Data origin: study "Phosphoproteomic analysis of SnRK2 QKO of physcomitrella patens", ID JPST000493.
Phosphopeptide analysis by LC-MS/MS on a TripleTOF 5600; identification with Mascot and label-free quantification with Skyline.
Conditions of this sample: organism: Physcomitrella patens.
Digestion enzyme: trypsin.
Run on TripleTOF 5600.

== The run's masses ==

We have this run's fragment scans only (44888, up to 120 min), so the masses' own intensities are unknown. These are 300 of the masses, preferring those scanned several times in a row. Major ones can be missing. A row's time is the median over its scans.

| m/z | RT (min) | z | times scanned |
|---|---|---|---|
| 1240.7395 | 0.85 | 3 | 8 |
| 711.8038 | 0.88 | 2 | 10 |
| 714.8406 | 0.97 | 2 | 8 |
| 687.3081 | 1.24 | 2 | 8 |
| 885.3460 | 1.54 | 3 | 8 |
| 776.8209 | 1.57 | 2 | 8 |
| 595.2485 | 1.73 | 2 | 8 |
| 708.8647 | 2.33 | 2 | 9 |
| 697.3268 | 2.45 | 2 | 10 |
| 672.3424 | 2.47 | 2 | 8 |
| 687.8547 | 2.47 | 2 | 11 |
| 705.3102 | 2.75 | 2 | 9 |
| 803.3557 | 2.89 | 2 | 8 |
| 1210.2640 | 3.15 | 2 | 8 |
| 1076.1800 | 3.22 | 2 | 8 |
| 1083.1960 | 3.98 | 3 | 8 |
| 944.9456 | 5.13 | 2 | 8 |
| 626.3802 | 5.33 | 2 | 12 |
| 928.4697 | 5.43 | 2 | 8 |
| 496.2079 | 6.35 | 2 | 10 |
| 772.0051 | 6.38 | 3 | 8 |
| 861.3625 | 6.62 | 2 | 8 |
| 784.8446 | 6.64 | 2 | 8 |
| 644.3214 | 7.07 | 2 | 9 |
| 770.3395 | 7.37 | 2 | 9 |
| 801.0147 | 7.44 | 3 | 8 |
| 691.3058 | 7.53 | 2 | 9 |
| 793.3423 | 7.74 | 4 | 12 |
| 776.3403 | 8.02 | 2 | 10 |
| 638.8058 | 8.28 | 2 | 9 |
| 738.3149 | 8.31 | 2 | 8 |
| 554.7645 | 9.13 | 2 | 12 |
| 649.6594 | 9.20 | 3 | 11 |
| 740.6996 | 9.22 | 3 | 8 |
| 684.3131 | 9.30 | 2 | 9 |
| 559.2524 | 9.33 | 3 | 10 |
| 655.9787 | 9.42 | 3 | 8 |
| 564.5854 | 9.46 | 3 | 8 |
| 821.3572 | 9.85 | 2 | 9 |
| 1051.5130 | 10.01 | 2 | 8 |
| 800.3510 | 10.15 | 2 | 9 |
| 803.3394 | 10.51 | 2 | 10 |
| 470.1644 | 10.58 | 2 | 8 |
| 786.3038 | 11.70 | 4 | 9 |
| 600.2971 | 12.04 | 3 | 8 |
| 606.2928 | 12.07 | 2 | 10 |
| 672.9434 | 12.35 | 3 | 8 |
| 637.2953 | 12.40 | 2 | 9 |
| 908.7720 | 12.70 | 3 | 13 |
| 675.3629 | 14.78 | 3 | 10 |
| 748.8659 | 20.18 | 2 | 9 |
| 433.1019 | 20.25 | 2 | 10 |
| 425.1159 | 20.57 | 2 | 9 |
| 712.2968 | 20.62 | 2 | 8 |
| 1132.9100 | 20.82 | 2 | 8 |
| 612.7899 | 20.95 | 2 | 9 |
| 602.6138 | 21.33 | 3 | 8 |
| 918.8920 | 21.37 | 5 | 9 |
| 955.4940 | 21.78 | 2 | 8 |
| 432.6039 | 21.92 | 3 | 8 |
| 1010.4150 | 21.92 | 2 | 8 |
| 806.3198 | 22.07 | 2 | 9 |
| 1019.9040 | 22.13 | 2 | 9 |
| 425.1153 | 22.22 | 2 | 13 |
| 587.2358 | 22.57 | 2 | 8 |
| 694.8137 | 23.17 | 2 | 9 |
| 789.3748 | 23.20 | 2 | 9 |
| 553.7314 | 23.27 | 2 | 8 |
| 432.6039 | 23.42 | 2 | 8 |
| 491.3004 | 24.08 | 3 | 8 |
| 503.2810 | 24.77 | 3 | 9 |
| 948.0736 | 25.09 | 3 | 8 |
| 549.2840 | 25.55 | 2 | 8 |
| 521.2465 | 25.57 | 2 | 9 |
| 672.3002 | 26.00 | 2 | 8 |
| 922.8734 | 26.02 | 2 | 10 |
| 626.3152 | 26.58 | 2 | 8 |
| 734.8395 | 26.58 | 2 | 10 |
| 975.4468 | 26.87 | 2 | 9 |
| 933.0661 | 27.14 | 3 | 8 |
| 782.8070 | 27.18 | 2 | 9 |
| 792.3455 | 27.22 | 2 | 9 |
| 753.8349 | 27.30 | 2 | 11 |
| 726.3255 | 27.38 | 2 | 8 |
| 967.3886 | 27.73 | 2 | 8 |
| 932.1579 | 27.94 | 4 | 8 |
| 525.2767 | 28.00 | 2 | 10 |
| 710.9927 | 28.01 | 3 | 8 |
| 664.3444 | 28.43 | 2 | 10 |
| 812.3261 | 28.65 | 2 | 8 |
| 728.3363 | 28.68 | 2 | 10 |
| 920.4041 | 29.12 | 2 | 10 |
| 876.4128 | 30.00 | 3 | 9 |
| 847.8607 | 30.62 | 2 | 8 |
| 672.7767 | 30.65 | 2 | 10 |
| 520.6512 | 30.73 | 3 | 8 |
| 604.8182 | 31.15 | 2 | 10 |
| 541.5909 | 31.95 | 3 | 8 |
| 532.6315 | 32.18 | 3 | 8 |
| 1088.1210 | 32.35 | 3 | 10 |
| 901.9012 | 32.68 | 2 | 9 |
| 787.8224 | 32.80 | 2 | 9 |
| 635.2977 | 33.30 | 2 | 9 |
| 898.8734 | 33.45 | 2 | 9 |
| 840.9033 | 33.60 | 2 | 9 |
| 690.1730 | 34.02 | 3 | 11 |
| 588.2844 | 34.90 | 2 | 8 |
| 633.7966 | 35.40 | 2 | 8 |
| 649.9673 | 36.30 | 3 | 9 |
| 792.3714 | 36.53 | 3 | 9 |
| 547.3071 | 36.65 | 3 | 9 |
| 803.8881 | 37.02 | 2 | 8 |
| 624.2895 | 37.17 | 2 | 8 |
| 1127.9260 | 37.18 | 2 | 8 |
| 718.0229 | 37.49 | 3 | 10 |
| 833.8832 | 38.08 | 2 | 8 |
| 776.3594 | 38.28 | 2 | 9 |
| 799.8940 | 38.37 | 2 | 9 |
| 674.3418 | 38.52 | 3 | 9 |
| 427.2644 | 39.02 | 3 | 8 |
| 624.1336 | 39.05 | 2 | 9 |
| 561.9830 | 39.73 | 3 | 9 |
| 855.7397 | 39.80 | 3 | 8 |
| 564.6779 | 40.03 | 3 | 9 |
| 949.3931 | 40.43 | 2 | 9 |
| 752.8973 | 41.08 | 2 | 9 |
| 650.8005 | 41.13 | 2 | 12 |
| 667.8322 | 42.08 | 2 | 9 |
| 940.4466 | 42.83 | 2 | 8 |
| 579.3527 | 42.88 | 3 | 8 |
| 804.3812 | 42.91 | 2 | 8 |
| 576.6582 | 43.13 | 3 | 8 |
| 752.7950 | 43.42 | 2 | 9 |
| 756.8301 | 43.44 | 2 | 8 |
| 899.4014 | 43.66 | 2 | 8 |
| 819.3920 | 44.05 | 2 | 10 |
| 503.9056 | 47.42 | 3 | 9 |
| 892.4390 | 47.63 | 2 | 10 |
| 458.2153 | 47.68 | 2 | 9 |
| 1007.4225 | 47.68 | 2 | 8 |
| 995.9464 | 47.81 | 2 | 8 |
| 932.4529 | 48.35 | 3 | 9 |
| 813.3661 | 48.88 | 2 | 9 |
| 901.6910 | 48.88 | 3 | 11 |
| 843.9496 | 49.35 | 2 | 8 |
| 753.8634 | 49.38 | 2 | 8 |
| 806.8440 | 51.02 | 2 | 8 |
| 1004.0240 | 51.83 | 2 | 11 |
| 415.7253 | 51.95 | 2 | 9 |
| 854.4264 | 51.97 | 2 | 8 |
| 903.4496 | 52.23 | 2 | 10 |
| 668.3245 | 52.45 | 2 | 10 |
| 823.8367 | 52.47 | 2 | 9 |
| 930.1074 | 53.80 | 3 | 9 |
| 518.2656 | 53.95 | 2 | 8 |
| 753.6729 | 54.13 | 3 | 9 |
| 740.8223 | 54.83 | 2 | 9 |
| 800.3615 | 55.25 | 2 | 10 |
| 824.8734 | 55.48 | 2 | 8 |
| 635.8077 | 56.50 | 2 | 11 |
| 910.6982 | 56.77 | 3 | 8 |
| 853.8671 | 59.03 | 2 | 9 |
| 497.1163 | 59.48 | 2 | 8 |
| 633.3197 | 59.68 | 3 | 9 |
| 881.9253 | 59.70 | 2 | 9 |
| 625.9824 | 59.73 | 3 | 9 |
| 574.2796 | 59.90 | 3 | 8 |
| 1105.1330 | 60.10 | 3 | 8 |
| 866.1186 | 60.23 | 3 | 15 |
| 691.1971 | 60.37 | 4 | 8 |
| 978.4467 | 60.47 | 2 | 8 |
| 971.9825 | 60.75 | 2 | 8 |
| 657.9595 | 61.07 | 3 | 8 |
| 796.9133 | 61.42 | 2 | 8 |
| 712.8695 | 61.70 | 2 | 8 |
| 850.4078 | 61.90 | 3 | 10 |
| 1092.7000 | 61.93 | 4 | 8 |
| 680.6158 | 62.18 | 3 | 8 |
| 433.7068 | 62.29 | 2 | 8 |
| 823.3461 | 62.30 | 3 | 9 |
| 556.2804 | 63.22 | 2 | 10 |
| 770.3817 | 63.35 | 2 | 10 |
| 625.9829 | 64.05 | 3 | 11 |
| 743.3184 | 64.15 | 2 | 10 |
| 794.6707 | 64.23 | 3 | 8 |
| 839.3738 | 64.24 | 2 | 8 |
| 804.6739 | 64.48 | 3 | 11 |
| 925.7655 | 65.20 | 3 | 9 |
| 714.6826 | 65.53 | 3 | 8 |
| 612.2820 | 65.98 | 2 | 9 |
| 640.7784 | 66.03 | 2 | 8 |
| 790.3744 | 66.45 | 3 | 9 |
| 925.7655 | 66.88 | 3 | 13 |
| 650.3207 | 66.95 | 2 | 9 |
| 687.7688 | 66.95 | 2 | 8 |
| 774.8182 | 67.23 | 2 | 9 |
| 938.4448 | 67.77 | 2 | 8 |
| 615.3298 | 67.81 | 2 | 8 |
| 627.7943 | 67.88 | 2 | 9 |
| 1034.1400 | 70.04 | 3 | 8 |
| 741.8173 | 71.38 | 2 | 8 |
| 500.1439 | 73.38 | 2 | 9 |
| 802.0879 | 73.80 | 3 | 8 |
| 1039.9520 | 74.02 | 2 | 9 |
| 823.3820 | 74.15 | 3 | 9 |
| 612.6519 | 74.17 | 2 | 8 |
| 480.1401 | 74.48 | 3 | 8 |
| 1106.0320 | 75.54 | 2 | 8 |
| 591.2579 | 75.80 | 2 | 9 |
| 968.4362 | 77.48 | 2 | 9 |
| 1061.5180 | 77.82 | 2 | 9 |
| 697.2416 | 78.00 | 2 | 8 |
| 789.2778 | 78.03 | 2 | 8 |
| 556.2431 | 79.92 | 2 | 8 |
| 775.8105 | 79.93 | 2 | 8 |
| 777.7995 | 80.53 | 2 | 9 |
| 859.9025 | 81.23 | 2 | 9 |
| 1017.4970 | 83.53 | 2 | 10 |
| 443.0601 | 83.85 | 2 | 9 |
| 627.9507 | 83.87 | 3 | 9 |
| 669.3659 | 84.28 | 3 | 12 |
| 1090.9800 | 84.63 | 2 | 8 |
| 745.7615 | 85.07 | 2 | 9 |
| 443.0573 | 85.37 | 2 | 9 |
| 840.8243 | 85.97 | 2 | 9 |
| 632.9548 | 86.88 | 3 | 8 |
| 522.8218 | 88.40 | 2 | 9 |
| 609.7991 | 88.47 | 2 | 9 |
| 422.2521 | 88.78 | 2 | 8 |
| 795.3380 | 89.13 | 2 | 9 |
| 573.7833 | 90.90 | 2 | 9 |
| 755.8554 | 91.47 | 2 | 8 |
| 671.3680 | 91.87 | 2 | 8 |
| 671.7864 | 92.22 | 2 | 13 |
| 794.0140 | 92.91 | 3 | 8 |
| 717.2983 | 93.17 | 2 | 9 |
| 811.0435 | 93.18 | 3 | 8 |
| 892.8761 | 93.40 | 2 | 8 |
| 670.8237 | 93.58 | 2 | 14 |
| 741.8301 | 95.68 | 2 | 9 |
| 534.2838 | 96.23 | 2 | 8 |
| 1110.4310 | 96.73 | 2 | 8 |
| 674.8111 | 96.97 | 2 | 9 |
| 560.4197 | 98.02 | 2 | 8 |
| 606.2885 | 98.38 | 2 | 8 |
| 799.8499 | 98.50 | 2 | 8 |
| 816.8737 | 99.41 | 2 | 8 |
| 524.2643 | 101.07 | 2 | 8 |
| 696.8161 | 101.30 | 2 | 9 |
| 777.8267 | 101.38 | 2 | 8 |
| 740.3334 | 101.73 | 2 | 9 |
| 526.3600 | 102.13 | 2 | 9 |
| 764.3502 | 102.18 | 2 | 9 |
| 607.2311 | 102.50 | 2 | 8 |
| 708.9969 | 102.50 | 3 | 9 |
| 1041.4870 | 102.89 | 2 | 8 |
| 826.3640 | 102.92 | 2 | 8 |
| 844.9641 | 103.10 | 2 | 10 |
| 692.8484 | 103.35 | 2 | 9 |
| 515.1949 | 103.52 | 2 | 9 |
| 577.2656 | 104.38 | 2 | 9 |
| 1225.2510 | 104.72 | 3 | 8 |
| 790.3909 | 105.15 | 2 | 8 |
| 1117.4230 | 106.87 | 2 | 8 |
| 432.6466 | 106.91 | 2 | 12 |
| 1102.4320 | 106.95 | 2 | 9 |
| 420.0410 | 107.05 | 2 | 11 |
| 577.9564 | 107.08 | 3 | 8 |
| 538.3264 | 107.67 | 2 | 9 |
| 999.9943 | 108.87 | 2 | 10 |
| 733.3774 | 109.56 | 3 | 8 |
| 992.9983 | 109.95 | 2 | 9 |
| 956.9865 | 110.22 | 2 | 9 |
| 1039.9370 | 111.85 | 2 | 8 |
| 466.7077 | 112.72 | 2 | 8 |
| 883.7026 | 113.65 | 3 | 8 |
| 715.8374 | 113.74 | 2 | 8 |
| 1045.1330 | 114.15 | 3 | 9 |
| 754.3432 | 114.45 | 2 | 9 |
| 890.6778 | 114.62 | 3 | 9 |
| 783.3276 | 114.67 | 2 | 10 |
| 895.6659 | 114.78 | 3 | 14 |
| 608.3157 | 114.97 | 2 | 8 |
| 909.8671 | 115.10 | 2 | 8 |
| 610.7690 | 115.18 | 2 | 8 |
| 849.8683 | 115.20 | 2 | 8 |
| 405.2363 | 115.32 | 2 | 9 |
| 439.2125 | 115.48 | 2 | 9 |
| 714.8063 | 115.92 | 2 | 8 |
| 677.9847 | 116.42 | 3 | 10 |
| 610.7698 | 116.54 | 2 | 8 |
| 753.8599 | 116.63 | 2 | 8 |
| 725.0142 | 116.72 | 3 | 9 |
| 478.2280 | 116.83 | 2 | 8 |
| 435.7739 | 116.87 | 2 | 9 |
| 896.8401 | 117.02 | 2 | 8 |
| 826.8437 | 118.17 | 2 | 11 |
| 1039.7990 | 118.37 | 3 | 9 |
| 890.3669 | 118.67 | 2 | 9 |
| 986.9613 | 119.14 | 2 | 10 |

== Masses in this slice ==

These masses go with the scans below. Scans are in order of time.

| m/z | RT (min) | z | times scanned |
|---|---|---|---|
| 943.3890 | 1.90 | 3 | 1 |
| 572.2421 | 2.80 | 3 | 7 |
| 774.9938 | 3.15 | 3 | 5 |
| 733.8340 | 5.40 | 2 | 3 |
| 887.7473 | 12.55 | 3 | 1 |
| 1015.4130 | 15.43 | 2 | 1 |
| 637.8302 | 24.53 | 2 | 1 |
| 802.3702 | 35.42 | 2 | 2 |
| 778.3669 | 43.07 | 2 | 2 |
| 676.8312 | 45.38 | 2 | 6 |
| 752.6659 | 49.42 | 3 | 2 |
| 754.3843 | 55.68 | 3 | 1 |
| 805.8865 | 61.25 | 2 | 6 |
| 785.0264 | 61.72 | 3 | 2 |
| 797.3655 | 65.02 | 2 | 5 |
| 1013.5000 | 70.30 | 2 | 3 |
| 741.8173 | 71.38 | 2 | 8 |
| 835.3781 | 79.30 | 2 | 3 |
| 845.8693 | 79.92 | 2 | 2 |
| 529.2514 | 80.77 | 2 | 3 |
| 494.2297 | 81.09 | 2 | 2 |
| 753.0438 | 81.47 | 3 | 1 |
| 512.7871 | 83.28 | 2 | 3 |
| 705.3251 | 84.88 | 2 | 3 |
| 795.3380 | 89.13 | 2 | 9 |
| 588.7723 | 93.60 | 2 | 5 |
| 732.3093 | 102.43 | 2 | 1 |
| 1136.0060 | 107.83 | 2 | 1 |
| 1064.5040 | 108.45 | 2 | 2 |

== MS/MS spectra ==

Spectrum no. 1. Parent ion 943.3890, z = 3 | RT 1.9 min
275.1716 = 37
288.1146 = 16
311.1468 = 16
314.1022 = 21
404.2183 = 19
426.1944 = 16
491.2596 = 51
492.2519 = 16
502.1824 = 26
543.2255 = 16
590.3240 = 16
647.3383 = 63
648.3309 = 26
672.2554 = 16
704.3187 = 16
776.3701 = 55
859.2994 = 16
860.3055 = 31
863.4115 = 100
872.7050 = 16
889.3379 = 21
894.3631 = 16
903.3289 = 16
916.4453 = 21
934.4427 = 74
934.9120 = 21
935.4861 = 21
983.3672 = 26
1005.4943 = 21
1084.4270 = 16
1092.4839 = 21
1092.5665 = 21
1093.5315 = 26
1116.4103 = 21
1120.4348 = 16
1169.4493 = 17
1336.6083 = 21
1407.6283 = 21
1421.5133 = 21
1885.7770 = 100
Likeliest peptide: DGAEEQDNSTSSAEADESAASEGVSEAGK
ID confidence: probable, 90%
Fragment assignments: 275.1716 -> y3; 404.2183 -> y4; 502.1824 -> b5; 590.3240 -> y6; 647.3383 -> y7; 704.3187 -> y15(2+); 776.3701 -> y8; 859.2994 -> b8; 863.4115 -> y9; 916.4453 -> y10-H2O; 934.4427 -> y10; 1005.4943 -> y11; 1116.4103 -> b11-H2O; 1336.6083 -> y14; 1407.6283 -> y15; 1421.5133 -> b14

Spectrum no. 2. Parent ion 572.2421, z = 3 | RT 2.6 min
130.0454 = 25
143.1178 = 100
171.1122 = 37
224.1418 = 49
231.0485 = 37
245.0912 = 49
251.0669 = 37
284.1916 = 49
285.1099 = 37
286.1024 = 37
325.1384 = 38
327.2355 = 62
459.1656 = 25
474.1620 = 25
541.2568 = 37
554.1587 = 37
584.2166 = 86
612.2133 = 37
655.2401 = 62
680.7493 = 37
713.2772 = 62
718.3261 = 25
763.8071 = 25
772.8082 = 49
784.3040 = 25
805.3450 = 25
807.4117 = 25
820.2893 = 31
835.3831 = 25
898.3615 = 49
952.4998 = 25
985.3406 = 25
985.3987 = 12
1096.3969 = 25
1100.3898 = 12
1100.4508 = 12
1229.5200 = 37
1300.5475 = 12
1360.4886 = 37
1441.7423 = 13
Likeliest peptide: GILAMDESNATC[Glutathione]GK
ID confidence: unlikely, 35%
Could also be: other (likely, 65%)
Fragment assignments: 143.1178 -> a2; 171.1122 -> b2; 284.1916 -> b3; 612.2133 -> y3; 680.7493 -> y10(2+); 763.8071 -> y12-H2O(2+); 772.8082 -> y12(2+); 784.3040 -> y5; 1096.3969 -> y8-H2O; 1360.4886 -> y10

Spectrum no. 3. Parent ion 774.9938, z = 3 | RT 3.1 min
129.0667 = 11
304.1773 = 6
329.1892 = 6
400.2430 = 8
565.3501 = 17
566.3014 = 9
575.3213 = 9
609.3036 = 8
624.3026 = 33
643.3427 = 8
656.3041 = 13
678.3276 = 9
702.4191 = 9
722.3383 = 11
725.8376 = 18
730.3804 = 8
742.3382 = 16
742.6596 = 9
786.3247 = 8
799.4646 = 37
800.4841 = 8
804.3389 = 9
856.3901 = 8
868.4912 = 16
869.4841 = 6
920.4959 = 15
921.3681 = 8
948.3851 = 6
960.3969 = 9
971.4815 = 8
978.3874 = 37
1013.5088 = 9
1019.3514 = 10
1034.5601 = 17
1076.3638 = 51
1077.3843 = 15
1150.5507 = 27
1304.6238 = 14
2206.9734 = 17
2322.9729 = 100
Likeliest peptide: S[Phospho]SSSM[Oxidation]RESAGPPSS[Phospho]PGGSGALLK
ID confidence: unlikely, 35%
Could also be: SS[Phospho]SSM[Oxidation]RESAGPPSS[Phospho]PGGSGALLK (unlikely, 20%); SSS[Phospho]SM[Oxidation]RESAGPPSS[Phospho]PGGSGALLK (unlikely, 10%); SSSS[Phospho]M[Oxidation]RESAGPPSS[Phospho]PGGSGALLK (unlikely, 10%); other (unlikely, 25%)
Fragment assignments for the leading candidate: 129.0667 -> internal AG; 400.2430 -> y9(2+); 575.3213 -> y13-H3PO4(2+); 624.3026 -> y13(2+); 702.4191 -> y8; 742.3382 -> prec-H3PO4(3+); 799.4646 -> y9; 868.4912 -> y10-H3PO4; 921.3681 -> b9-H3PO4; 978.3874 -> b10-H3PO4; 1019.3514 -> b9; 1076.3638 -> b10; 1150.5507 -> y12; 1304.6238 -> y14; 2322.9729 -> prec

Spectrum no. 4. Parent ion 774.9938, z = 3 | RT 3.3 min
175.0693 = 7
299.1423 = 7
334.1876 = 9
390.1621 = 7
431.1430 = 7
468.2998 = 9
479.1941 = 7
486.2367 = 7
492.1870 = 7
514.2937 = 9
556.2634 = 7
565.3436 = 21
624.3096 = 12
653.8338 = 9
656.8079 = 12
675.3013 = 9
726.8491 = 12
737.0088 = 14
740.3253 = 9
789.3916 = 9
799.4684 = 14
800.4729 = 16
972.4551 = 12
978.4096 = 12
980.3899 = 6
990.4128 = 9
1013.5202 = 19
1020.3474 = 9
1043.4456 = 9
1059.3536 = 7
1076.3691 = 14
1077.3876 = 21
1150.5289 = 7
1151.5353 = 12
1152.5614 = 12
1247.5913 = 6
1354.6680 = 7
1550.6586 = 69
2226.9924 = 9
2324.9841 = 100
Likeliest peptide: SSS[Phospho]SM[Oxidation]RESAGPPSS[Phospho]PGGSGALLK
ID confidence: unlikely, 20%
Could also be: SSSS[Phospho]M[Oxidation]RESAGPPSS[Phospho]PGGSGALLK (unlikely, 15%); SSSSM[Oxidation]RES[Phospho]AGPPSS[Phospho]PGGSGALLK (unlikely, 5%); S[Phospho]SSSM[Oxidation]RESAGPPSS[Phospho]PGGSGALLK (unlikely, 5%); other (possible, 55%)
Fragment assignments for the leading candidate: 175.0693 -> b2; 431.1430 -> b7(2+); 624.3096 -> y13(2+); 799.4684 -> y9; 978.4096 -> b10-H3PO4; 1059.3536 -> b10-NH3; 1076.3691 -> b10; 1150.5289 -> y12; 1247.5913 -> y13

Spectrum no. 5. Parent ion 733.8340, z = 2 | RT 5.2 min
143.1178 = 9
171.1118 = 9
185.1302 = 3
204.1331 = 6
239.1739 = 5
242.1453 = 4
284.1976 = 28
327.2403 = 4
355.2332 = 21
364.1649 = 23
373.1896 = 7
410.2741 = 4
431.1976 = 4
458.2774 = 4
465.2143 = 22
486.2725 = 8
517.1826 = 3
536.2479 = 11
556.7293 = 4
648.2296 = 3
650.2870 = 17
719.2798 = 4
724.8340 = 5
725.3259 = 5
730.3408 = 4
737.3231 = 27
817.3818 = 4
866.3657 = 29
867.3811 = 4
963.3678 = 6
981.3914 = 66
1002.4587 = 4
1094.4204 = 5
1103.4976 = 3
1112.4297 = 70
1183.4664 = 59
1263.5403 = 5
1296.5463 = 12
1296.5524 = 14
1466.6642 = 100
Likeliest peptide: GILAMDESNATC[Carbamidomethyl]GK
ID confidence: confident, 99%
Fragment assignments: 143.1178 -> a2; 171.1118 -> b2; 204.1331 -> y2; 284.1976 -> b3; 327.2403 -> a4; 355.2332 -> b4; 364.1649 -> y3; 431.1976 -> internal LAMD; 458.2774 -> a5; 465.2143 -> y4; 486.2725 -> b5; 536.2479 -> y5; 556.7293 -> y10(2+); 650.2870 -> y6; 724.8340 -> prec-H2O(2+); 725.3259 -> prec-NH3(2+); 730.3408 -> b7; 737.3231 -> y7; 817.3818 -> b8; 866.3657 -> y8; 963.3678 -> y9-H2O; 981.3914 -> y9; 1002.4587 -> b10; 1094.4204 -> y10-H2O; 1103.4976 -> b11; 1112.4297 -> y10; 1183.4664 -> y11; 1263.5403 -> b12; 1296.5524 -> y12; 1466.6642 -> prec

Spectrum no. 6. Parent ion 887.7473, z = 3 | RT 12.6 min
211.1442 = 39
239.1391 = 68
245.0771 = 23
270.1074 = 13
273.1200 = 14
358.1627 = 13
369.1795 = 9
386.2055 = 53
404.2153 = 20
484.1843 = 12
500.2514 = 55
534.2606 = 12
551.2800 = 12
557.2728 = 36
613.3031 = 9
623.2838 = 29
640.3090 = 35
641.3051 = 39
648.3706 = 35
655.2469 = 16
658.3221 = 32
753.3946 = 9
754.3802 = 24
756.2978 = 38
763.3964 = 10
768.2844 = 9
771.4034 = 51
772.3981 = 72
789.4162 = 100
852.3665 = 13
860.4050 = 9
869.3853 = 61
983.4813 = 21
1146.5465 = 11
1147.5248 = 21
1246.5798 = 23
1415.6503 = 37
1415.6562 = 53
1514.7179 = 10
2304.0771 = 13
Likeliest peptide: DEIPEYLTGEVPGDYGYDPFGLSK
ID confidence: probable, 90%
Fragment assignments: 245.0771 -> b2; 358.1627 -> b3; 648.3706 -> y6; 763.3964 -> y7; 860.4050 -> b7; 983.4813 -> y9; 1146.5465 -> y10; 1147.5248 -> b10; 1246.5798 -> b11; 1415.6503 -> y13; 1514.7179 -> y14; 2304.0771 -> y21

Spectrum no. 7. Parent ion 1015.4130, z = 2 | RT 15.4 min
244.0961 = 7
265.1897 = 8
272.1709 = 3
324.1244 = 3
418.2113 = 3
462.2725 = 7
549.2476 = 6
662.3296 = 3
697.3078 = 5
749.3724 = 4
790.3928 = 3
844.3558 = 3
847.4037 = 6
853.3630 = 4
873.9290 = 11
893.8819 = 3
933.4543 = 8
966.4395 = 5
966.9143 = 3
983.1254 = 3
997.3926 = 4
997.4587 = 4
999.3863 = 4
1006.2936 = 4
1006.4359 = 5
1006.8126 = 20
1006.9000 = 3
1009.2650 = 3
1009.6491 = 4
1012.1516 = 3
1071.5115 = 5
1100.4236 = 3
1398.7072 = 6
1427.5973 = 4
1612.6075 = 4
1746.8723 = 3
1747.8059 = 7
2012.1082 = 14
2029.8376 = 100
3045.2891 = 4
Likeliest peptide: NEVGGEQESS[Phospho]PSSLMNER
ID confidence: likely, 70%
Could also be: NEVGGEQES[Phospho]SPSSLMNER (unlikely, 20%)
Fragment assignments for the leading candidate: 244.0961 -> b2; 418.2113 -> y3; 549.2476 -> y4; 662.3296 -> y5; 749.3724 -> y6; 844.3558 -> y15(2+); 893.8819 -> y16(2+); 933.4543 -> y8; 966.4395 -> prec-H3PO4(2+); 999.3863 -> b10-H3PO4; 1006.4359 -> prec-H2O(2+); 1006.9000 -> prec-NH3(2+); 1100.4236 -> y9; 1612.6075 -> b15; 2029.8376 -> prec

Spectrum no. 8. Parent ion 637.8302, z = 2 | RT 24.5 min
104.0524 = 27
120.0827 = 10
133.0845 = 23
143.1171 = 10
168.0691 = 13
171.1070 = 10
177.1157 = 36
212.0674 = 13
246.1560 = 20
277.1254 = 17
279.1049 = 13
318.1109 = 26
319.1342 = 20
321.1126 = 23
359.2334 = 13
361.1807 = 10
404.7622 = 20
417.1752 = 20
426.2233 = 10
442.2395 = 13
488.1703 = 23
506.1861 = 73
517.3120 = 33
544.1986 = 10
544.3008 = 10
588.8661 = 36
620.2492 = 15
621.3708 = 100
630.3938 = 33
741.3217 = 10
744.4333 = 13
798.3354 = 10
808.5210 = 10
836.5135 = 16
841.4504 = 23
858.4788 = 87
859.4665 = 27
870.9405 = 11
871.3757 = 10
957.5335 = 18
Likeliest peptide: ADMVNNLGTIAR
ID confidence: confident, 99%
Fragment assignments: 104.0524 -> immonium M; 246.1560 -> y2; 318.1109 -> b3; 359.2334 -> y3; 417.1752 -> b4; 517.3120 -> y5; 630.3938 -> y6; 741.3217 -> b7-NH3; 744.4333 -> y7; 798.3354 -> b8-NH3; 841.4504 -> y8-NH3; 858.4788 -> y8; 957.5335 -> y9

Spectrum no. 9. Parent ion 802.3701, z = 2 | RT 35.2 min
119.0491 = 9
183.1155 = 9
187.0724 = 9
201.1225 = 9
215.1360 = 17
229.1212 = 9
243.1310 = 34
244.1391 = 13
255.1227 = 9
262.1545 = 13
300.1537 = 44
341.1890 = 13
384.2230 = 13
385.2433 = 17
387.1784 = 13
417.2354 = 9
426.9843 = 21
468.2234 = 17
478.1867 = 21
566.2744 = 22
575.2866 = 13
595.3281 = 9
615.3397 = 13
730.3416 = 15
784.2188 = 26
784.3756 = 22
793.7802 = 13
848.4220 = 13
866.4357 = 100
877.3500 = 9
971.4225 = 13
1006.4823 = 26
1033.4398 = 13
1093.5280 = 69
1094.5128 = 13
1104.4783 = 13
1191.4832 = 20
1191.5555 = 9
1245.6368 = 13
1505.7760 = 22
Likeliest peptide: LEGISAS[Phospho]PSSGYLSR
ID confidence: confident, 98%
Fragment assignments: 187.0724 -> internal EG; 201.1225 -> internal IS; 215.1360 -> a2; 243.1310 -> b2; 244.1391 -> y2-H2O; 262.1545 -> y2; 300.1537 -> b3; 468.2234 -> y9-H3PO4(2+); 595.3281 -> y5; 848.4220 -> y8-H2O; 866.4357 -> y8; 1006.4823 -> y10-H3PO4; 1033.4398 -> y9; 1093.5280 -> y11-H3PO4; 1104.4783 -> y10; 1191.4832 -> y11

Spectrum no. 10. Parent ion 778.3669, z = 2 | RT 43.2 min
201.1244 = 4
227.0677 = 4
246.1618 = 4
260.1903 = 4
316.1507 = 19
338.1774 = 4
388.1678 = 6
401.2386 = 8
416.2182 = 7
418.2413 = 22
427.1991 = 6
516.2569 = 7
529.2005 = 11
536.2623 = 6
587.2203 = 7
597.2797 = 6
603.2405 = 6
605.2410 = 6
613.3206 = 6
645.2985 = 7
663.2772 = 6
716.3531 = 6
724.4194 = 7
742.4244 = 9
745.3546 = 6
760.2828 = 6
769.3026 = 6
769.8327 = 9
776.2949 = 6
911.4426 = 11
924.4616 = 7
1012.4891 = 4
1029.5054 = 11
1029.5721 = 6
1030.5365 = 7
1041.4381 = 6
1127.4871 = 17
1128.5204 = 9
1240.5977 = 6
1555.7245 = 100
Likeliest peptide: LSDLSEAENGIS[Phospho]LK
ID confidence: confident, 99%
Fragment assignments: 201.1244 -> b2; 316.1507 -> b3; 427.1991 -> y3; 516.2569 -> b5; 645.2985 -> b6; 716.3531 -> b7; 1029.5054 -> y10-H3PO4; 1127.4871 -> y10; 1240.5977 -> y11; 1555.7245 -> prec

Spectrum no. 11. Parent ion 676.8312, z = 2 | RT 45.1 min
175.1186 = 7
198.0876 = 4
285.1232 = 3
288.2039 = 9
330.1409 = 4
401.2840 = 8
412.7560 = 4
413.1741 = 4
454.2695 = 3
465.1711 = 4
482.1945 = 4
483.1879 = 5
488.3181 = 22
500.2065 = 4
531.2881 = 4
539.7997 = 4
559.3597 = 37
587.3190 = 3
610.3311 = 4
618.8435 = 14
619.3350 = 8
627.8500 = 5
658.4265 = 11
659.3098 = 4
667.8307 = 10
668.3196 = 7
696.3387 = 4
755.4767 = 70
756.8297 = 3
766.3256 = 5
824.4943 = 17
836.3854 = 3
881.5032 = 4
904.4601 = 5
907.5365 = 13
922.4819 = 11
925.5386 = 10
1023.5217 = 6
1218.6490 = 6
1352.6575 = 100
Likeliest peptide: ASGNTS[Phospho]PVASLLR
ID confidence: confident, 99%
Fragment assignments: 175.1186 -> y1; 198.0876 -> b3-H2O; 288.2039 -> y2; 330.1409 -> b4; 401.2840 -> y3; 412.7560 -> y8-H3PO4(2+); 413.1741 -> b5-H2O; 465.1711 -> internal TS[Phospho]PV; 488.3181 -> y4; 500.2065 -> b6-H3PO4; 559.3597 -> y5; 627.8500 -> prec-H3PO4(2+); 658.4265 -> y6; 667.8307 -> prec-H2O(2+); 668.3196 -> prec-NH3(2+); 696.3387 -> b8-H3PO4; 755.4767 -> y7; 824.4943 -> y8-H3PO4; 904.4601 -> y8-H2O; 922.4819 -> y8; 925.5386 -> y9-H3PO4; 1023.5217 -> y9; 1352.6575 -> prec

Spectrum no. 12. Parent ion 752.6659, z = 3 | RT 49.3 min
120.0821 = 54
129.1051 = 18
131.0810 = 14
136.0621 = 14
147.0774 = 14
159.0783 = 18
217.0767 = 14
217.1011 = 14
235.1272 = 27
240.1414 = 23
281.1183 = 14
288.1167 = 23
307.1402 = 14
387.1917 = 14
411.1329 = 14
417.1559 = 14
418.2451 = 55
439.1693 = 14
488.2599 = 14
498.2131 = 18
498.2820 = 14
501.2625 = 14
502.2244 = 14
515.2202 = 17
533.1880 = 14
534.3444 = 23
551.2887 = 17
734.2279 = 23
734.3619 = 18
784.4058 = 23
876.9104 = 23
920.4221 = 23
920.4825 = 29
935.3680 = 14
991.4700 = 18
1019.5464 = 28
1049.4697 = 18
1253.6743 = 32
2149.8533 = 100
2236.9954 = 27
Likeliest peptide: SAEESSSSAS[Phospho]PHVVDGDVLFR
ID confidence: possible, 55%
Could also be: SAEESSSS[Phospho]ASPHVVDGDVLFR (unlikely, 15%); SAEESSS[Phospho]SASPHVVDGDVLFR (unlikely, 15%)
Fragment assignments for the leading candidate: 120.0821 -> immonium F; 131.0810 -> a2; 159.0783 -> b2; 288.1167 -> b3; 417.1559 -> b4; 418.2451 -> y3-NH3; 534.3444 -> y4; 784.4058 -> y15-H3PO4(2+); 876.9104 -> y16(2+); 920.4221 -> y17(2+); 920.4825 -> y8; 1019.5464 -> y9; 1049.4697 -> y19(2+); 1253.6743 -> y11

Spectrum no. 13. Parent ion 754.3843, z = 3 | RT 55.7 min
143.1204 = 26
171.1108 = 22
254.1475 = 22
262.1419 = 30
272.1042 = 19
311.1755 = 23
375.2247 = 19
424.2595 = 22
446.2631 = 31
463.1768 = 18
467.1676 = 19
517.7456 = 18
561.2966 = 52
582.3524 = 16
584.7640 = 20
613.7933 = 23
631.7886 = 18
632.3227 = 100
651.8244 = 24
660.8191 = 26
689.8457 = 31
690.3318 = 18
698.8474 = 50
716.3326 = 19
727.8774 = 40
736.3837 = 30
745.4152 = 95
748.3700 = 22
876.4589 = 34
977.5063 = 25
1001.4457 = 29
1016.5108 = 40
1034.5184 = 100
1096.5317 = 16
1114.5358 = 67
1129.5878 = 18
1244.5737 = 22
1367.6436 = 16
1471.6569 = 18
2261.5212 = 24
Likeliest peptide: AVASISAGNDDLIGTMIADAIDK
ID confidence: confident, 99%
Fragment assignments: 143.1204 -> a2; 171.1108 -> b2; 262.1419 -> y2; 311.1755 -> b4-H2O; 375.2247 -> y3; 424.2595 -> b5-H2O; 446.2631 -> y4; 561.2966 -> y5; 632.3227 -> y6; 745.4152 -> y7; 748.3700 -> prec-H2O(3+); 876.4589 -> y8; 977.5063 -> y9; 1001.4457 -> b11; 1016.5108 -> y10-H2O; 1034.5184 -> y10; 1096.5317 -> b12-H2O; 1114.5358 -> b12; 1129.5878 -> y11-H2O

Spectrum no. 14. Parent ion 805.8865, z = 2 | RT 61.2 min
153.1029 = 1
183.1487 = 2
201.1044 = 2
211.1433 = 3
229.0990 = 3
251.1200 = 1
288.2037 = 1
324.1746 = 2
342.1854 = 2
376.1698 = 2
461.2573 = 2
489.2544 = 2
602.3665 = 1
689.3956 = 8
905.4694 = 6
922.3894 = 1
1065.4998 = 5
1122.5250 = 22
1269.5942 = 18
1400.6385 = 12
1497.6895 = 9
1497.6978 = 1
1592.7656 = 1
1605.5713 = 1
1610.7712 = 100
Likeliest peptide: LPMFGC[Carbamidomethyl]TDSSQVLR
ID confidence: confident, 99%
Fragment assignments: 183.1487 -> a2; 201.1044 -> internal PM-CO; 211.1433 -> b2; 229.0990 -> internal PM; 288.2037 -> y2; 324.1746 -> b3-H2O; 342.1854 -> b3; 376.1698 -> internal PMF; 461.2573 -> a4; 489.2544 -> b4; 602.3665 -> y5; 689.3956 -> y6; 905.4694 -> y8; 922.3894 -> b8; 1065.4998 -> y9; 1122.5250 -> y10; 1269.5942 -> y11; 1400.6385 -> y12; 1497.6895 -> y13; 1610.7712 -> prec

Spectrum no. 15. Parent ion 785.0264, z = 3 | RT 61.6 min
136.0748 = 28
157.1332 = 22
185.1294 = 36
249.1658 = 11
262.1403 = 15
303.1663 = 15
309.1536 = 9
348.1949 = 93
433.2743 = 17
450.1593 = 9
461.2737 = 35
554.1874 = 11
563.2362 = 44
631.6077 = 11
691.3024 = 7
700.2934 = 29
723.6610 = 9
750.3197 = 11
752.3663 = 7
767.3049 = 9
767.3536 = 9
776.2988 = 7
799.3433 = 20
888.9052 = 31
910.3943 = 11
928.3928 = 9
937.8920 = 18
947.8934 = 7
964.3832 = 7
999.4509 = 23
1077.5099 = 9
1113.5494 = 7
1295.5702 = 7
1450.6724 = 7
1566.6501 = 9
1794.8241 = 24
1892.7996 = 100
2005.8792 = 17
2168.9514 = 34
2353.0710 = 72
Likeliest peptide: AIYLPTQGTS[Phospho]ELAEVHGEDDK
ID confidence: likely, 65%
Could also be: AIYLPTQGT[Phospho]SELAEVHGEDDK (unlikely, 25%); AIYLPT[Phospho]QGTSELAEVHGEDDK (unlikely, 5%)
Fragment assignments for the leading candidate: 136.0748 -> immonium Y; 157.1332 -> a2; 185.1294 -> b2; 262.1403 -> y2; 348.1949 -> b3; 461.2737 -> b4; 563.2362 -> y5; 700.2934 -> y6; 752.3663 -> prec-H3PO4(3+); 799.3433 -> y7; 910.3943 -> y8-H2O; 928.3928 -> y8; 937.8920 -> y17-H2O(2+); 999.4509 -> y9; 1566.6501 -> y14; 1794.8241 -> y17-H3PO4; 1892.7996 -> y17; 2005.8792 -> y18; 2168.9514 -> y19; 2353.0710 -> prec

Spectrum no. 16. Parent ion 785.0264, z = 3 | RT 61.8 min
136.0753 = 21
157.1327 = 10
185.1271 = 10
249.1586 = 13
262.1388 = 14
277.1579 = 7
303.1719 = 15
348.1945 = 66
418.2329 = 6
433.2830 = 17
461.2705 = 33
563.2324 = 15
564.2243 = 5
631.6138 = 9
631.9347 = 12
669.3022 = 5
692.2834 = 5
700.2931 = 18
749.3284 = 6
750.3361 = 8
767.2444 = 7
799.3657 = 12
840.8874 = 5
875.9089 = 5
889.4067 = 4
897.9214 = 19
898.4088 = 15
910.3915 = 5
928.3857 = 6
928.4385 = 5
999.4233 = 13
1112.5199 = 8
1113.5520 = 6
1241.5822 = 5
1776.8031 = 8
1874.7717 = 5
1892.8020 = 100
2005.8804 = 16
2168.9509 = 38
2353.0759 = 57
Likeliest peptide: AIYLPTQGTS[Phospho]ELAEVHGEDDK
ID confidence: possible, 50%
Could also be: AIYLPTQGT[Phospho]SELAEVHGEDDK (unlikely, 25%); AIYLPT[Phospho]QGTSELAEVHGEDDK (unlikely, 20%)
Fragment assignments for the leading candidate: 136.0753 -> immonium Y; 157.1327 -> a2; 185.1271 -> b2; 249.1586 -> internal IY-CO; 262.1388 -> y2; 277.1579 -> internal IY; 348.1945 -> b3; 433.2830 -> a4; 461.2705 -> b4; 563.2324 -> y5; 669.3022 -> y18(3+); 700.2931 -> y6; 799.3657 -> y7; 897.9214 -> y17-H3PO4(2+); 910.3915 -> y8-H2O; 928.3857 -> y8; 999.4233 -> y9; 1112.5199 -> b10; 1241.5822 -> y11; 1874.7717 -> y17-H2O; 1892.8020 -> y17; 2005.8804 -> y18; 2168.9509 -> y19; 2353.0759 -> prec

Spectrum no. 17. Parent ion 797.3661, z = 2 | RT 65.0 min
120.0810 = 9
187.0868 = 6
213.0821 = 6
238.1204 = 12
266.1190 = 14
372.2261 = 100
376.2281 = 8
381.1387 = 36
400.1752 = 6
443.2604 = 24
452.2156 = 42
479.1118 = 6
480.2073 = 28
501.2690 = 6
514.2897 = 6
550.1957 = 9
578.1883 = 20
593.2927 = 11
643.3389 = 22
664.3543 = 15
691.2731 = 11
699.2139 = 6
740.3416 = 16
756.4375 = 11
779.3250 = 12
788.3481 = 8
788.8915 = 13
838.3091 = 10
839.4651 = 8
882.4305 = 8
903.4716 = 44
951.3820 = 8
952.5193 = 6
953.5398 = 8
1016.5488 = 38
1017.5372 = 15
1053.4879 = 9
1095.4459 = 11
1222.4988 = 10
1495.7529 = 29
Likeliest peptide: [Acetyl]-GS[Phospho]PDVLM[Oxidation]IEAAPGAK
ID confidence: confident, 99%
Fragment assignments: 372.2261 -> y4; 381.1387 -> b4-H3PO4; 443.2604 -> y5; 479.1118 -> b4; 480.2073 -> b5-H3PO4; 514.2897 -> y6; 550.1957 -> a5; 578.1883 -> b5; 593.2927 -> b6-H3PO4; 643.3389 -> y7; 664.3543 -> y13(2+); 691.2731 -> b6; 740.3416 -> b7-H3PO4; 756.4375 -> y8; 788.3481 -> prec-H2O(2+); 838.3091 -> b7; 839.4651 -> y9-CH4SO; 903.4716 -> y9; 951.3820 -> b8; 1016.5488 -> y10; 1053.4879 -> b10-H3PO4; 1222.4988 -> b11

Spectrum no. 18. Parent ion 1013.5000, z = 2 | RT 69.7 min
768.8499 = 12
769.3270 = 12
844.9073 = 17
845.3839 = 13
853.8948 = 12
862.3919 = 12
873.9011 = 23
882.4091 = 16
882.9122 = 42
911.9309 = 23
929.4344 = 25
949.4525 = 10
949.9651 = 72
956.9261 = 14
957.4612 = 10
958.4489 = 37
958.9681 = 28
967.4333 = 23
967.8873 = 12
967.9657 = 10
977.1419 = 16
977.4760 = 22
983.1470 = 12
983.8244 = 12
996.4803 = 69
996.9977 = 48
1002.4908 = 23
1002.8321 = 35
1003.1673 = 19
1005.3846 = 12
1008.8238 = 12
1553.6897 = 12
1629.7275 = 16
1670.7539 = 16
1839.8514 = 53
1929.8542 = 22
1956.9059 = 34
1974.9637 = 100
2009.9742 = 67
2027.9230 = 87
Likeliest peptide: not identified

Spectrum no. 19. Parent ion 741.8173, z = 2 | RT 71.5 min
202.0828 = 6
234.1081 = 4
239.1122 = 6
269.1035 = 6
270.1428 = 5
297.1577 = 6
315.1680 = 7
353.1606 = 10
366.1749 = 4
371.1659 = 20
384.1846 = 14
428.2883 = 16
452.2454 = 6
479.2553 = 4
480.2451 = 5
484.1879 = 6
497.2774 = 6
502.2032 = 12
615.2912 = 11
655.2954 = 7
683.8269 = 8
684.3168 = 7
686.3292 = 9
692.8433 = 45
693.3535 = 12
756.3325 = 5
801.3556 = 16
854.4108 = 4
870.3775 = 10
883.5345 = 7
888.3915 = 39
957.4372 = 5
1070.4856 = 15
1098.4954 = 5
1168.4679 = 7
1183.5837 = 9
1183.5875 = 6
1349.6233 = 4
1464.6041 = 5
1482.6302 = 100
Likeliest peptide: NSLS[Phospho]LSDALMHTN
ID confidence: confident, 98%
Fragment assignments: 202.0828 -> b2; 234.1081 -> y2; 239.1122 -> internal HT; 297.1577 -> b3-H2O; 315.1680 -> b3; 353.1606 -> y3-H2O; 371.1659 -> y3; 384.1846 -> b4-H3PO4; 497.2774 -> b5-H3PO4; 502.2032 -> y4; 615.2912 -> y5; 686.3292 -> y6; 801.3556 -> y7; 870.3775 -> y8-H2O; 888.3915 -> y8; 1070.4856 -> y10-H3PO4; 1168.4679 -> y10; 1183.5837 -> y11-H3PO4; 1482.6302 -> prec

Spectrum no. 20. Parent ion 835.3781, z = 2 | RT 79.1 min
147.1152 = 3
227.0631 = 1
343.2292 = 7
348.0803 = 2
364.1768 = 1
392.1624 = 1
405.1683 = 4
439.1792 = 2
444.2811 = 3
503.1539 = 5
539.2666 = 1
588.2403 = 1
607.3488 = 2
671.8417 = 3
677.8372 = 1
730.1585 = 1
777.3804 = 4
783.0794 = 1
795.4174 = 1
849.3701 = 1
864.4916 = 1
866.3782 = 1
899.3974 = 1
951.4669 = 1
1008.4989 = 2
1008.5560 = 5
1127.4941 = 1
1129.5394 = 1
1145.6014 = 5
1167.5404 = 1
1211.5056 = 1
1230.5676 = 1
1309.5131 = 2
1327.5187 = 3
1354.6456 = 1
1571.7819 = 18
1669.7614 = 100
Likeliest peptide: TQS[Phospho]GAHGSSAVYTPVK
ID confidence: likely, 75%
Could also be: T[Phospho]QSGAHGSSAVYTPVK (unlikely, 15%)
Fragment assignments for the leading candidate: 147.1152 -> y1; 343.2292 -> y3; 444.2811 -> y4; 607.3488 -> y5; 671.8417 -> y14-H3PO4(2+); 864.4916 -> y8; 866.3782 -> b10-H3PO4; 1008.5560 -> y10; 1145.6014 -> y11; 1309.5131 -> b13-H2O; 1327.5187 -> b13; 1669.7614 -> prec

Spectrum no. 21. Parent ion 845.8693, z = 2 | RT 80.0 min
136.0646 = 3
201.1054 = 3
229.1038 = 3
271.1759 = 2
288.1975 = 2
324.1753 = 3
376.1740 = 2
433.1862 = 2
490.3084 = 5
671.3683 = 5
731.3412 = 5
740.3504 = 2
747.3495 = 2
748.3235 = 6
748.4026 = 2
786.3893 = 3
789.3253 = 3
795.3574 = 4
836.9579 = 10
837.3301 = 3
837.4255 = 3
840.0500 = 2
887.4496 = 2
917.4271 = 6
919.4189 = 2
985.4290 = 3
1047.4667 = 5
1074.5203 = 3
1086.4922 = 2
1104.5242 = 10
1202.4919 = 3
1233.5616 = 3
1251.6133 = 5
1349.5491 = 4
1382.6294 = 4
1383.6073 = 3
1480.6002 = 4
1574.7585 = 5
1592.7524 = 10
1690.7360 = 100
Likeliest peptide: LPMFGC[Carbamidomethyl]TDS[Phospho]SQVLR
ID confidence: possible, 45%
Could also be: LPMFGC[Carbamidomethyl]TDSS[Phospho]QVLR (possible, 40%); other (unlikely, 15%)
Fragment assignments for the leading candidate: 271.1759 -> y2-NH3; 288.1975 -> y2; 324.1753 -> b3-H2O; 740.3504 -> y13-H3PO4(2+); 789.3253 -> y13(2+); 887.4496 -> y8-H3PO4; 985.4290 -> y8; 1104.5242 -> y10-H3PO4; 1202.4919 -> y10; 1349.5491 -> y11; 1382.6294 -> y12-H3PO4; 1480.6002 -> y12; 1690.7360 -> prec

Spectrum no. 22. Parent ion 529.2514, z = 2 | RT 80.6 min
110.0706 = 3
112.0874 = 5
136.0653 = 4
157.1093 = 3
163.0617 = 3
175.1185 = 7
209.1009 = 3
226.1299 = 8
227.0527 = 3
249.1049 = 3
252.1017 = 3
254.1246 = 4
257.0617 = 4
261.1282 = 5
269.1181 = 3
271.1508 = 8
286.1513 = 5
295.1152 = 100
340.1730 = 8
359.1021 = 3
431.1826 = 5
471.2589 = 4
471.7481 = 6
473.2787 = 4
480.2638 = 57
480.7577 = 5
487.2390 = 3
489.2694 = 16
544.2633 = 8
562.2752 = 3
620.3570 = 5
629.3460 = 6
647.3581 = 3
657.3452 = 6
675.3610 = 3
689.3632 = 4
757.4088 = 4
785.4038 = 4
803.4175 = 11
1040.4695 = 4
Likeliest peptide: RNS[Phospho]FGIQR
ID confidence: confident, 99%
Fragment assignments: 112.0874 -> immonium R-NH3; 157.1093 -> y1-H2O; 175.1185 -> y1; 254.1246 -> b2-NH3; 271.1508 -> b2; 286.1513 -> y2-NH3; 340.1730 -> b3-H3PO4; 473.2787 -> y4; 480.2638 -> prec-H3PO4(2+); 487.2390 -> b4-H3PO4; 544.2633 -> b5-H3PO4; 620.3570 -> y5; 657.3452 -> b6-H3PO4; 689.3632 -> y6-H3PO4; 785.4038 -> b7-H3PO4; 803.4175 -> y7-H3PO4

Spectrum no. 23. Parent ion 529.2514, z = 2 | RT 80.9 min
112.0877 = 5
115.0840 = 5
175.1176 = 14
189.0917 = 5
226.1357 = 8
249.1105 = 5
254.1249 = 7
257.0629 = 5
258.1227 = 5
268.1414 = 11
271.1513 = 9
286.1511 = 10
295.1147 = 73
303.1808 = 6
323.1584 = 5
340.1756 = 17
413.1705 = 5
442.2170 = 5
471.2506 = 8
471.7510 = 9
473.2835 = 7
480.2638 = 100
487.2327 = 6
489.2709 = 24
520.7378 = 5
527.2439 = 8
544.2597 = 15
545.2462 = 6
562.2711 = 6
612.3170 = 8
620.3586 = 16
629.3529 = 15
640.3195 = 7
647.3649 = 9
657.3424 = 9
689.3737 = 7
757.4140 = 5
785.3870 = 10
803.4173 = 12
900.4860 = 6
Same precursor as scan 22 and at about the same time. The peaks in common include that scan's b2, y1, y4 and y5.
Likeliest peptide: RNS[Phospho]FGIQR
ID confidence: confident, 99%
Fragment assignments: 112.0877 -> immonium R-NH3; 175.1176 -> y1; 254.1249 -> b2-NH3; 271.1513 -> b2; 286.1511 -> y2-NH3; 303.1808 -> y2; 340.1756 -> b3-H3PO4; 473.2835 -> y4; 480.2638 -> prec-H3PO4(2+); 487.2327 -> b4-H3PO4; 520.7378 -> prec-NH3(2+); 544.2597 -> b5-H3PO4; 620.3586 -> y5; 657.3424 -> b6-H3PO4; 689.3737 -> y6-H3PO4; 803.4173 -> y7-H3PO4

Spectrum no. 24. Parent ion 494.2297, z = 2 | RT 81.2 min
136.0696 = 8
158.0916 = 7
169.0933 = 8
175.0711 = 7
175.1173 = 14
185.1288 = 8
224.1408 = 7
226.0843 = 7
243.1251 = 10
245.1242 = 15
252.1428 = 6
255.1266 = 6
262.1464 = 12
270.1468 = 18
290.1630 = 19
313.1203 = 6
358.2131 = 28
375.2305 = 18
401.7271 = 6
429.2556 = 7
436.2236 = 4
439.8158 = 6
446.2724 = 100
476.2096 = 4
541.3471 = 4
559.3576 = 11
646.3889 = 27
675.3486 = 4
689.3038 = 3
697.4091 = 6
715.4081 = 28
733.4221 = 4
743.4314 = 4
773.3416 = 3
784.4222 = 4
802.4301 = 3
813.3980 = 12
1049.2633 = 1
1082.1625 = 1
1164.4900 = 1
Likeliest peptide: SSS[Phospho]SLALSR
ID confidence: probable, 95%
Fragment assignments: 158.0916 -> y1-NH3; 175.0711 -> b2; 175.1173 -> y1; 185.1288 -> internal LA; 245.1242 -> y2-NH3; 262.1464 -> y2; 358.2131 -> y3-NH3; 375.2305 -> y3; 401.7271 -> y8-H3PO4(2+); 446.2724 -> y4; 541.3471 -> y5-H2O; 559.3576 -> y5; 646.3889 -> y6; 715.4081 -> y7-H3PO4; 802.4301 -> y8-H3PO4; 813.3980 -> y7

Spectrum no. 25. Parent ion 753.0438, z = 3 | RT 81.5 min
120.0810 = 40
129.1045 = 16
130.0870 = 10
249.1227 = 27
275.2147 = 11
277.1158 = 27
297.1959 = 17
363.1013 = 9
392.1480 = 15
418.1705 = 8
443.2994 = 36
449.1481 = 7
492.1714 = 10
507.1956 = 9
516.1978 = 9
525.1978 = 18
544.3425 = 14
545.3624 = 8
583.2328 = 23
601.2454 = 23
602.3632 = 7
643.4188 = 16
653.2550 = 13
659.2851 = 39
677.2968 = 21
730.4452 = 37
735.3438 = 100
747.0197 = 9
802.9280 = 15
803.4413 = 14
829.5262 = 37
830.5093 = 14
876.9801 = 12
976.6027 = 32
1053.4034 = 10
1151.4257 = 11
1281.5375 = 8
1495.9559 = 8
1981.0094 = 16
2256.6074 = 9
Likeliest peptide: FEDNFDATNNLFVSVTPAKK
ID confidence: confident, 99%
Fragment assignments: 120.0810 -> immonium F; 130.0870 -> y1-NH3; 249.1227 -> a2; 277.1158 -> b2; 392.1480 -> b3; 443.2994 -> y4; 492.1714 -> internal DNFD; 544.3425 -> y5; 602.3632 -> y11(2+); 643.4188 -> y6; 653.2550 -> b5; 730.4452 -> y7; 802.9280 -> y15(2+); 829.5262 -> y8; 1151.4257 -> b10-NH3; 1281.5375 -> b11; 1981.0094 -> y18

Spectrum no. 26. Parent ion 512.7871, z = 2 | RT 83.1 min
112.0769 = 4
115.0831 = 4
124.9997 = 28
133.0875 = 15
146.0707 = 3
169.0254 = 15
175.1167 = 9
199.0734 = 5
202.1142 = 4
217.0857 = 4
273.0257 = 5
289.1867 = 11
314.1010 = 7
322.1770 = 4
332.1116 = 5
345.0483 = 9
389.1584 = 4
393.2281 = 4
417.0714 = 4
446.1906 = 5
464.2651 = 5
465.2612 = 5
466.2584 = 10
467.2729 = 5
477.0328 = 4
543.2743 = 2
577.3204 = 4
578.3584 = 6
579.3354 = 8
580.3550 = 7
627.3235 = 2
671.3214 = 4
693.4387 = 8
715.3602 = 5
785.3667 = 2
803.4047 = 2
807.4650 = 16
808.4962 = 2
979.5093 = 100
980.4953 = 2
Likeliest peptide: no reliable match

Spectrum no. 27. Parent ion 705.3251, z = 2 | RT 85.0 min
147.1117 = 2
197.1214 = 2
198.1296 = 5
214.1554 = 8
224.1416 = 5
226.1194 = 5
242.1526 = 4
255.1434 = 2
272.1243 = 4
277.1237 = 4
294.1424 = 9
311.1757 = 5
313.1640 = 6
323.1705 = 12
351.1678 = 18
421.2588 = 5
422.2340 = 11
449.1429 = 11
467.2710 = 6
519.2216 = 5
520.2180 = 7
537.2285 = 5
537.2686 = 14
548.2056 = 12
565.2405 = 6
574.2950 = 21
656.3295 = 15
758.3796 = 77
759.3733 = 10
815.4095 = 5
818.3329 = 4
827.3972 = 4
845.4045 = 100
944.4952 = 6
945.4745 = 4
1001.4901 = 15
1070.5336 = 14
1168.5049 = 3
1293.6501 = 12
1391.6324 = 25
Likeliest peptide: QLS[Phospho]GVSPSPQSSR
ID confidence: confident, 99%
Fragment assignments: 214.1554 -> a2; 224.1416 -> b2-H2O; 226.1194 -> internal PQ; 242.1526 -> b2; 272.1243 -> internal SPS; 311.1757 -> b3-H3PO4; 449.1429 -> b4-NH3; 548.2056 -> b5-NH3; 565.2405 -> b5; 574.2950 -> y5; 656.3295 -> prec-H3PO4(2+); 758.3796 -> y7; 818.3329 -> b8-H2O; 827.3972 -> y8-H2O; 845.4045 -> y8; 944.4952 -> y9; 1001.4901 -> y10; 1070.5336 -> y11-H3PO4; 1168.5049 -> y11

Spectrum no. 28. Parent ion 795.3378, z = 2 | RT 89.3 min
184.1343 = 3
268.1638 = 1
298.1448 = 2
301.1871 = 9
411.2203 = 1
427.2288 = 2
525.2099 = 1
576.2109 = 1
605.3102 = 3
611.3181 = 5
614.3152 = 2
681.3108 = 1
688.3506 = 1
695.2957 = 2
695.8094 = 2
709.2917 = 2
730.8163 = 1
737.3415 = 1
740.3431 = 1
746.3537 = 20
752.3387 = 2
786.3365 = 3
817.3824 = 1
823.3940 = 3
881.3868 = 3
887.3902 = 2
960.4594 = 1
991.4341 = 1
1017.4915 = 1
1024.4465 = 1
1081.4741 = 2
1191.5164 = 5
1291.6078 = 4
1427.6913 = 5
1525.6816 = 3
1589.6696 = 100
Likeliest peptide: [Acetyl]-SAPLGHM[Oxidation]EPSGS[Phospho]PGK
ID confidence: confident, 98%
Fragment assignments: 268.1638 -> internal PLG; 298.1448 -> b3; 301.1871 -> y3; 411.2203 -> b4; 427.2288 -> y5-H3PO4; 525.2099 -> y5; 605.3102 -> b6; 611.3181 -> y7-H3PO4; 695.2957 -> y13(2+); 709.2917 -> y7; 730.8163 -> y14(2+); 740.3431 -> y8-H3PO4; 746.3537 -> prec-H3PO4(2+); 752.3387 -> b7; 786.3365 -> prec-H2O(2+); 817.3824 -> b8-CH4SO; 881.3868 -> b8; 887.3902 -> y9-H3PO4; 1024.4465 -> y10-H3PO4; 1081.4741 -> y11-H3PO4; 1191.5164 -> b12-H3PO4; 1291.6078 -> y13-H3PO4; 1589.6696 -> prec

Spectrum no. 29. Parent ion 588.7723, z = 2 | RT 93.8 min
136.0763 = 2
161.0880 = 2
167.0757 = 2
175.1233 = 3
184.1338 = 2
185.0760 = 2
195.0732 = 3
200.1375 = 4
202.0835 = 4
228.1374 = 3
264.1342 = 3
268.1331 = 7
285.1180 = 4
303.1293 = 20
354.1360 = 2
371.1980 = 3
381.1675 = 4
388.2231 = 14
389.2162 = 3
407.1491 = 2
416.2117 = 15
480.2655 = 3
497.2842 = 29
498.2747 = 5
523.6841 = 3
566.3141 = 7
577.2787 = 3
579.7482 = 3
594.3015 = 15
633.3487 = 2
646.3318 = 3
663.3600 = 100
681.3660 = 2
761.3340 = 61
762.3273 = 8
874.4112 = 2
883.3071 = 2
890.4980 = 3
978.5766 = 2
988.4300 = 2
Likeliest peptide: TSNIPS[Phospho]PPQR
ID confidence: confident, 99%
Fragment assignments: 202.0835 -> internal SN; 285.1180 -> b3-H2O; 303.1293 -> b3; 381.1675 -> y6(2+); 416.2117 -> b4; 480.2655 -> y4-NH3; 497.2842 -> y4; 566.3141 -> y5-H3PO4; 663.3600 -> y6-H3PO4; 761.3340 -> y6; 874.4112 -> y7; 890.4980 -> y8-H3PO4

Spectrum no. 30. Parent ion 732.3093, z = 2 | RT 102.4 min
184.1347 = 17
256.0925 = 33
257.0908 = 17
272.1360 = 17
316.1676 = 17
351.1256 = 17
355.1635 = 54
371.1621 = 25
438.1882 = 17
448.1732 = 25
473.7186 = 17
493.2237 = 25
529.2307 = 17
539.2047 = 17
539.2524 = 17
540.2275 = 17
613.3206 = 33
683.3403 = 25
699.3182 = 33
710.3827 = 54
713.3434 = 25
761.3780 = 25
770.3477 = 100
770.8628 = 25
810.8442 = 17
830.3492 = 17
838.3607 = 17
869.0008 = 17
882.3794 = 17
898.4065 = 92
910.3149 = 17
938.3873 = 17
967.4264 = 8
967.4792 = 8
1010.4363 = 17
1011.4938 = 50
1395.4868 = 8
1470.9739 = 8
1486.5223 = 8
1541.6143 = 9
Likeliest peptide: no confident match

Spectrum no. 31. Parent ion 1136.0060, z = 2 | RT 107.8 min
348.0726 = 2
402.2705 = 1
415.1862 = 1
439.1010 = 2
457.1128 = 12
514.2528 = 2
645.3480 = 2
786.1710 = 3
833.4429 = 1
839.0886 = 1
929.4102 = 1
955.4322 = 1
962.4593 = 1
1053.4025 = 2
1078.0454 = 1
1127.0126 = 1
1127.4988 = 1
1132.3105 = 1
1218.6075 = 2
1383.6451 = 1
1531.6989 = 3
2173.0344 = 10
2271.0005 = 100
Likeliest peptide: VAEDVKS[Phospho]EDGAQESTGADAAKI
ID confidence: probable, 90%
Fragment assignments: 402.2705 -> y4; 415.1862 -> b4; 514.2528 -> b5; 645.3480 -> y7; 833.4429 -> y9; 955.4322 -> b9-H3PO4; 1053.4025 -> b9; 1127.0126 -> prec-H2O(2+); 1127.4988 -> prec-NH3(2+); 1218.6075 -> y13; 1531.6989 -> y16-H3PO4; 2271.0005 -> prec

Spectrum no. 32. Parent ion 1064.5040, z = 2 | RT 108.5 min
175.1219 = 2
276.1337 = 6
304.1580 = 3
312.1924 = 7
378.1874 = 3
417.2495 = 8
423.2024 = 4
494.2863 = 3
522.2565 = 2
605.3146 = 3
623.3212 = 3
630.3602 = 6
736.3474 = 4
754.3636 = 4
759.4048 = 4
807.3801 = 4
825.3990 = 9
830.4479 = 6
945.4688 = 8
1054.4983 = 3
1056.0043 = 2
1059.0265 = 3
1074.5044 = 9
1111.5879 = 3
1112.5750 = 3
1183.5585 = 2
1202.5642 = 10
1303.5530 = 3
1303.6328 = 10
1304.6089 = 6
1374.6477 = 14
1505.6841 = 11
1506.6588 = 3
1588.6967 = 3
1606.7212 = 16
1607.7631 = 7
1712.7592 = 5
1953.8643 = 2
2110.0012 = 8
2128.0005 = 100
Likeliest peptide: GFAFVTMATQEDAENVIER
ID confidence: confident, 99%
Fragment assignments: 175.1219 -> y1; 276.1337 -> b3; 304.1580 -> y2; 417.2495 -> y3; 423.2024 -> b4; 605.3146 -> b6-H2O; 623.3212 -> b6; 630.3602 -> y5; 736.3474 -> b7-H2O; 754.3636 -> b7; 759.4048 -> y6; 807.3801 -> b8-H2O; 825.3990 -> b8; 830.4479 -> y7; 945.4688 -> y8; 1054.4983 -> b10; 1056.0043 -> prec-NH3(2+); 1074.5044 -> y9; 1183.5585 -> b11; 1202.5642 -> y10; 1303.6328 -> y11; 1374.6477 -> y12; 1505.6841 -> y13; 1588.6967 -> y14-H2O; 1606.7212 -> y14; 1953.8643 -> b18; 2128.0005 -> prec

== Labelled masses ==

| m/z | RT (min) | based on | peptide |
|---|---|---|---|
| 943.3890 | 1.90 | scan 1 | DGAEEQDNSTSSAEADESAASEGVSEAGK |
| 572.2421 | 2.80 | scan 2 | GILAMDESNATC[Glutathione]GK (only a guess) |
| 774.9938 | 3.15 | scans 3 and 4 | S[Phospho]SSSM[Oxidation]RESAGPPSS[Phospho]PGGSGALLK (only a guess) |
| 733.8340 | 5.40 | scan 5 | GILAMDESNATC[Carbamidomethyl]GK |
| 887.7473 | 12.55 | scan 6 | DEIPEYLTGEVPGDYGYDPFGLSK |
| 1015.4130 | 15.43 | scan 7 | NEVGGEQESS[Phospho]PSSLMNER (site uncertain) |
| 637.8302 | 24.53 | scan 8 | ADMVNNLGTIAR |
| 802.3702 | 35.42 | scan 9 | LEGISAS[Phospho]PSSGYLSR |
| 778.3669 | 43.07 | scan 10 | LSDLSEAENGIS[Phospho]LK |
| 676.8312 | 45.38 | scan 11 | ASGNTS[Phospho]PVASLLR |
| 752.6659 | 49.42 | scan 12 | SAEESSSSAS[Phospho]PHVVDGDVLFR (site uncertain) |
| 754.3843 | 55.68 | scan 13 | AVASISAGNDDLIGTMIADAIDK |
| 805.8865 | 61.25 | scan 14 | LPMFGC[Carbamidomethyl]TDSSQVLR |
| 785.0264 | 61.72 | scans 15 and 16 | AIYLPTQGTS[Phospho]ELAEVHGEDDK (site uncertain) |
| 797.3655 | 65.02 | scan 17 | [Acetyl]-GS[Phospho]PDVLM[Oxidation]IEAAPGAK |
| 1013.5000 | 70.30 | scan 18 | unknown |
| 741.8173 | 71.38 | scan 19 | NSLS[Phospho]LSDALMHTN |
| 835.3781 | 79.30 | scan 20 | TQS[Phospho]GAHGSSAVYTPVK (site uncertain) |
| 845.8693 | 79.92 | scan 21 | LPMFGC[Carbamidomethyl]TDS[Phospho]SQVLR (site uncertain) |
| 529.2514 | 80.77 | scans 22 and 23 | RNS[Phospho]FGIQR |
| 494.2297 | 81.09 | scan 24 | SSS[Phospho]SLALSR |
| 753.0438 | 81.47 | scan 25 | FEDNFDATNNLFVSVTPAKK |
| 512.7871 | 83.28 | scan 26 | unknown |
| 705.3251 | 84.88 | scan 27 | QLS[Phospho]GVSPSPQSSR |
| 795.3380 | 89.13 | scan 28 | [Acetyl]-SAPLGHM[Oxidation]EPSGS[Phospho]PGK |
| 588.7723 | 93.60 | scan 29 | TSNIPS[Phospho]PPQR |
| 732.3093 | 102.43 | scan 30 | unknown |
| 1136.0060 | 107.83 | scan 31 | VAEDVKS[Phospho]EDGAQESTGADAAKI |
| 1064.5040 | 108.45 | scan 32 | GFAFVTMATQEDAENVIER |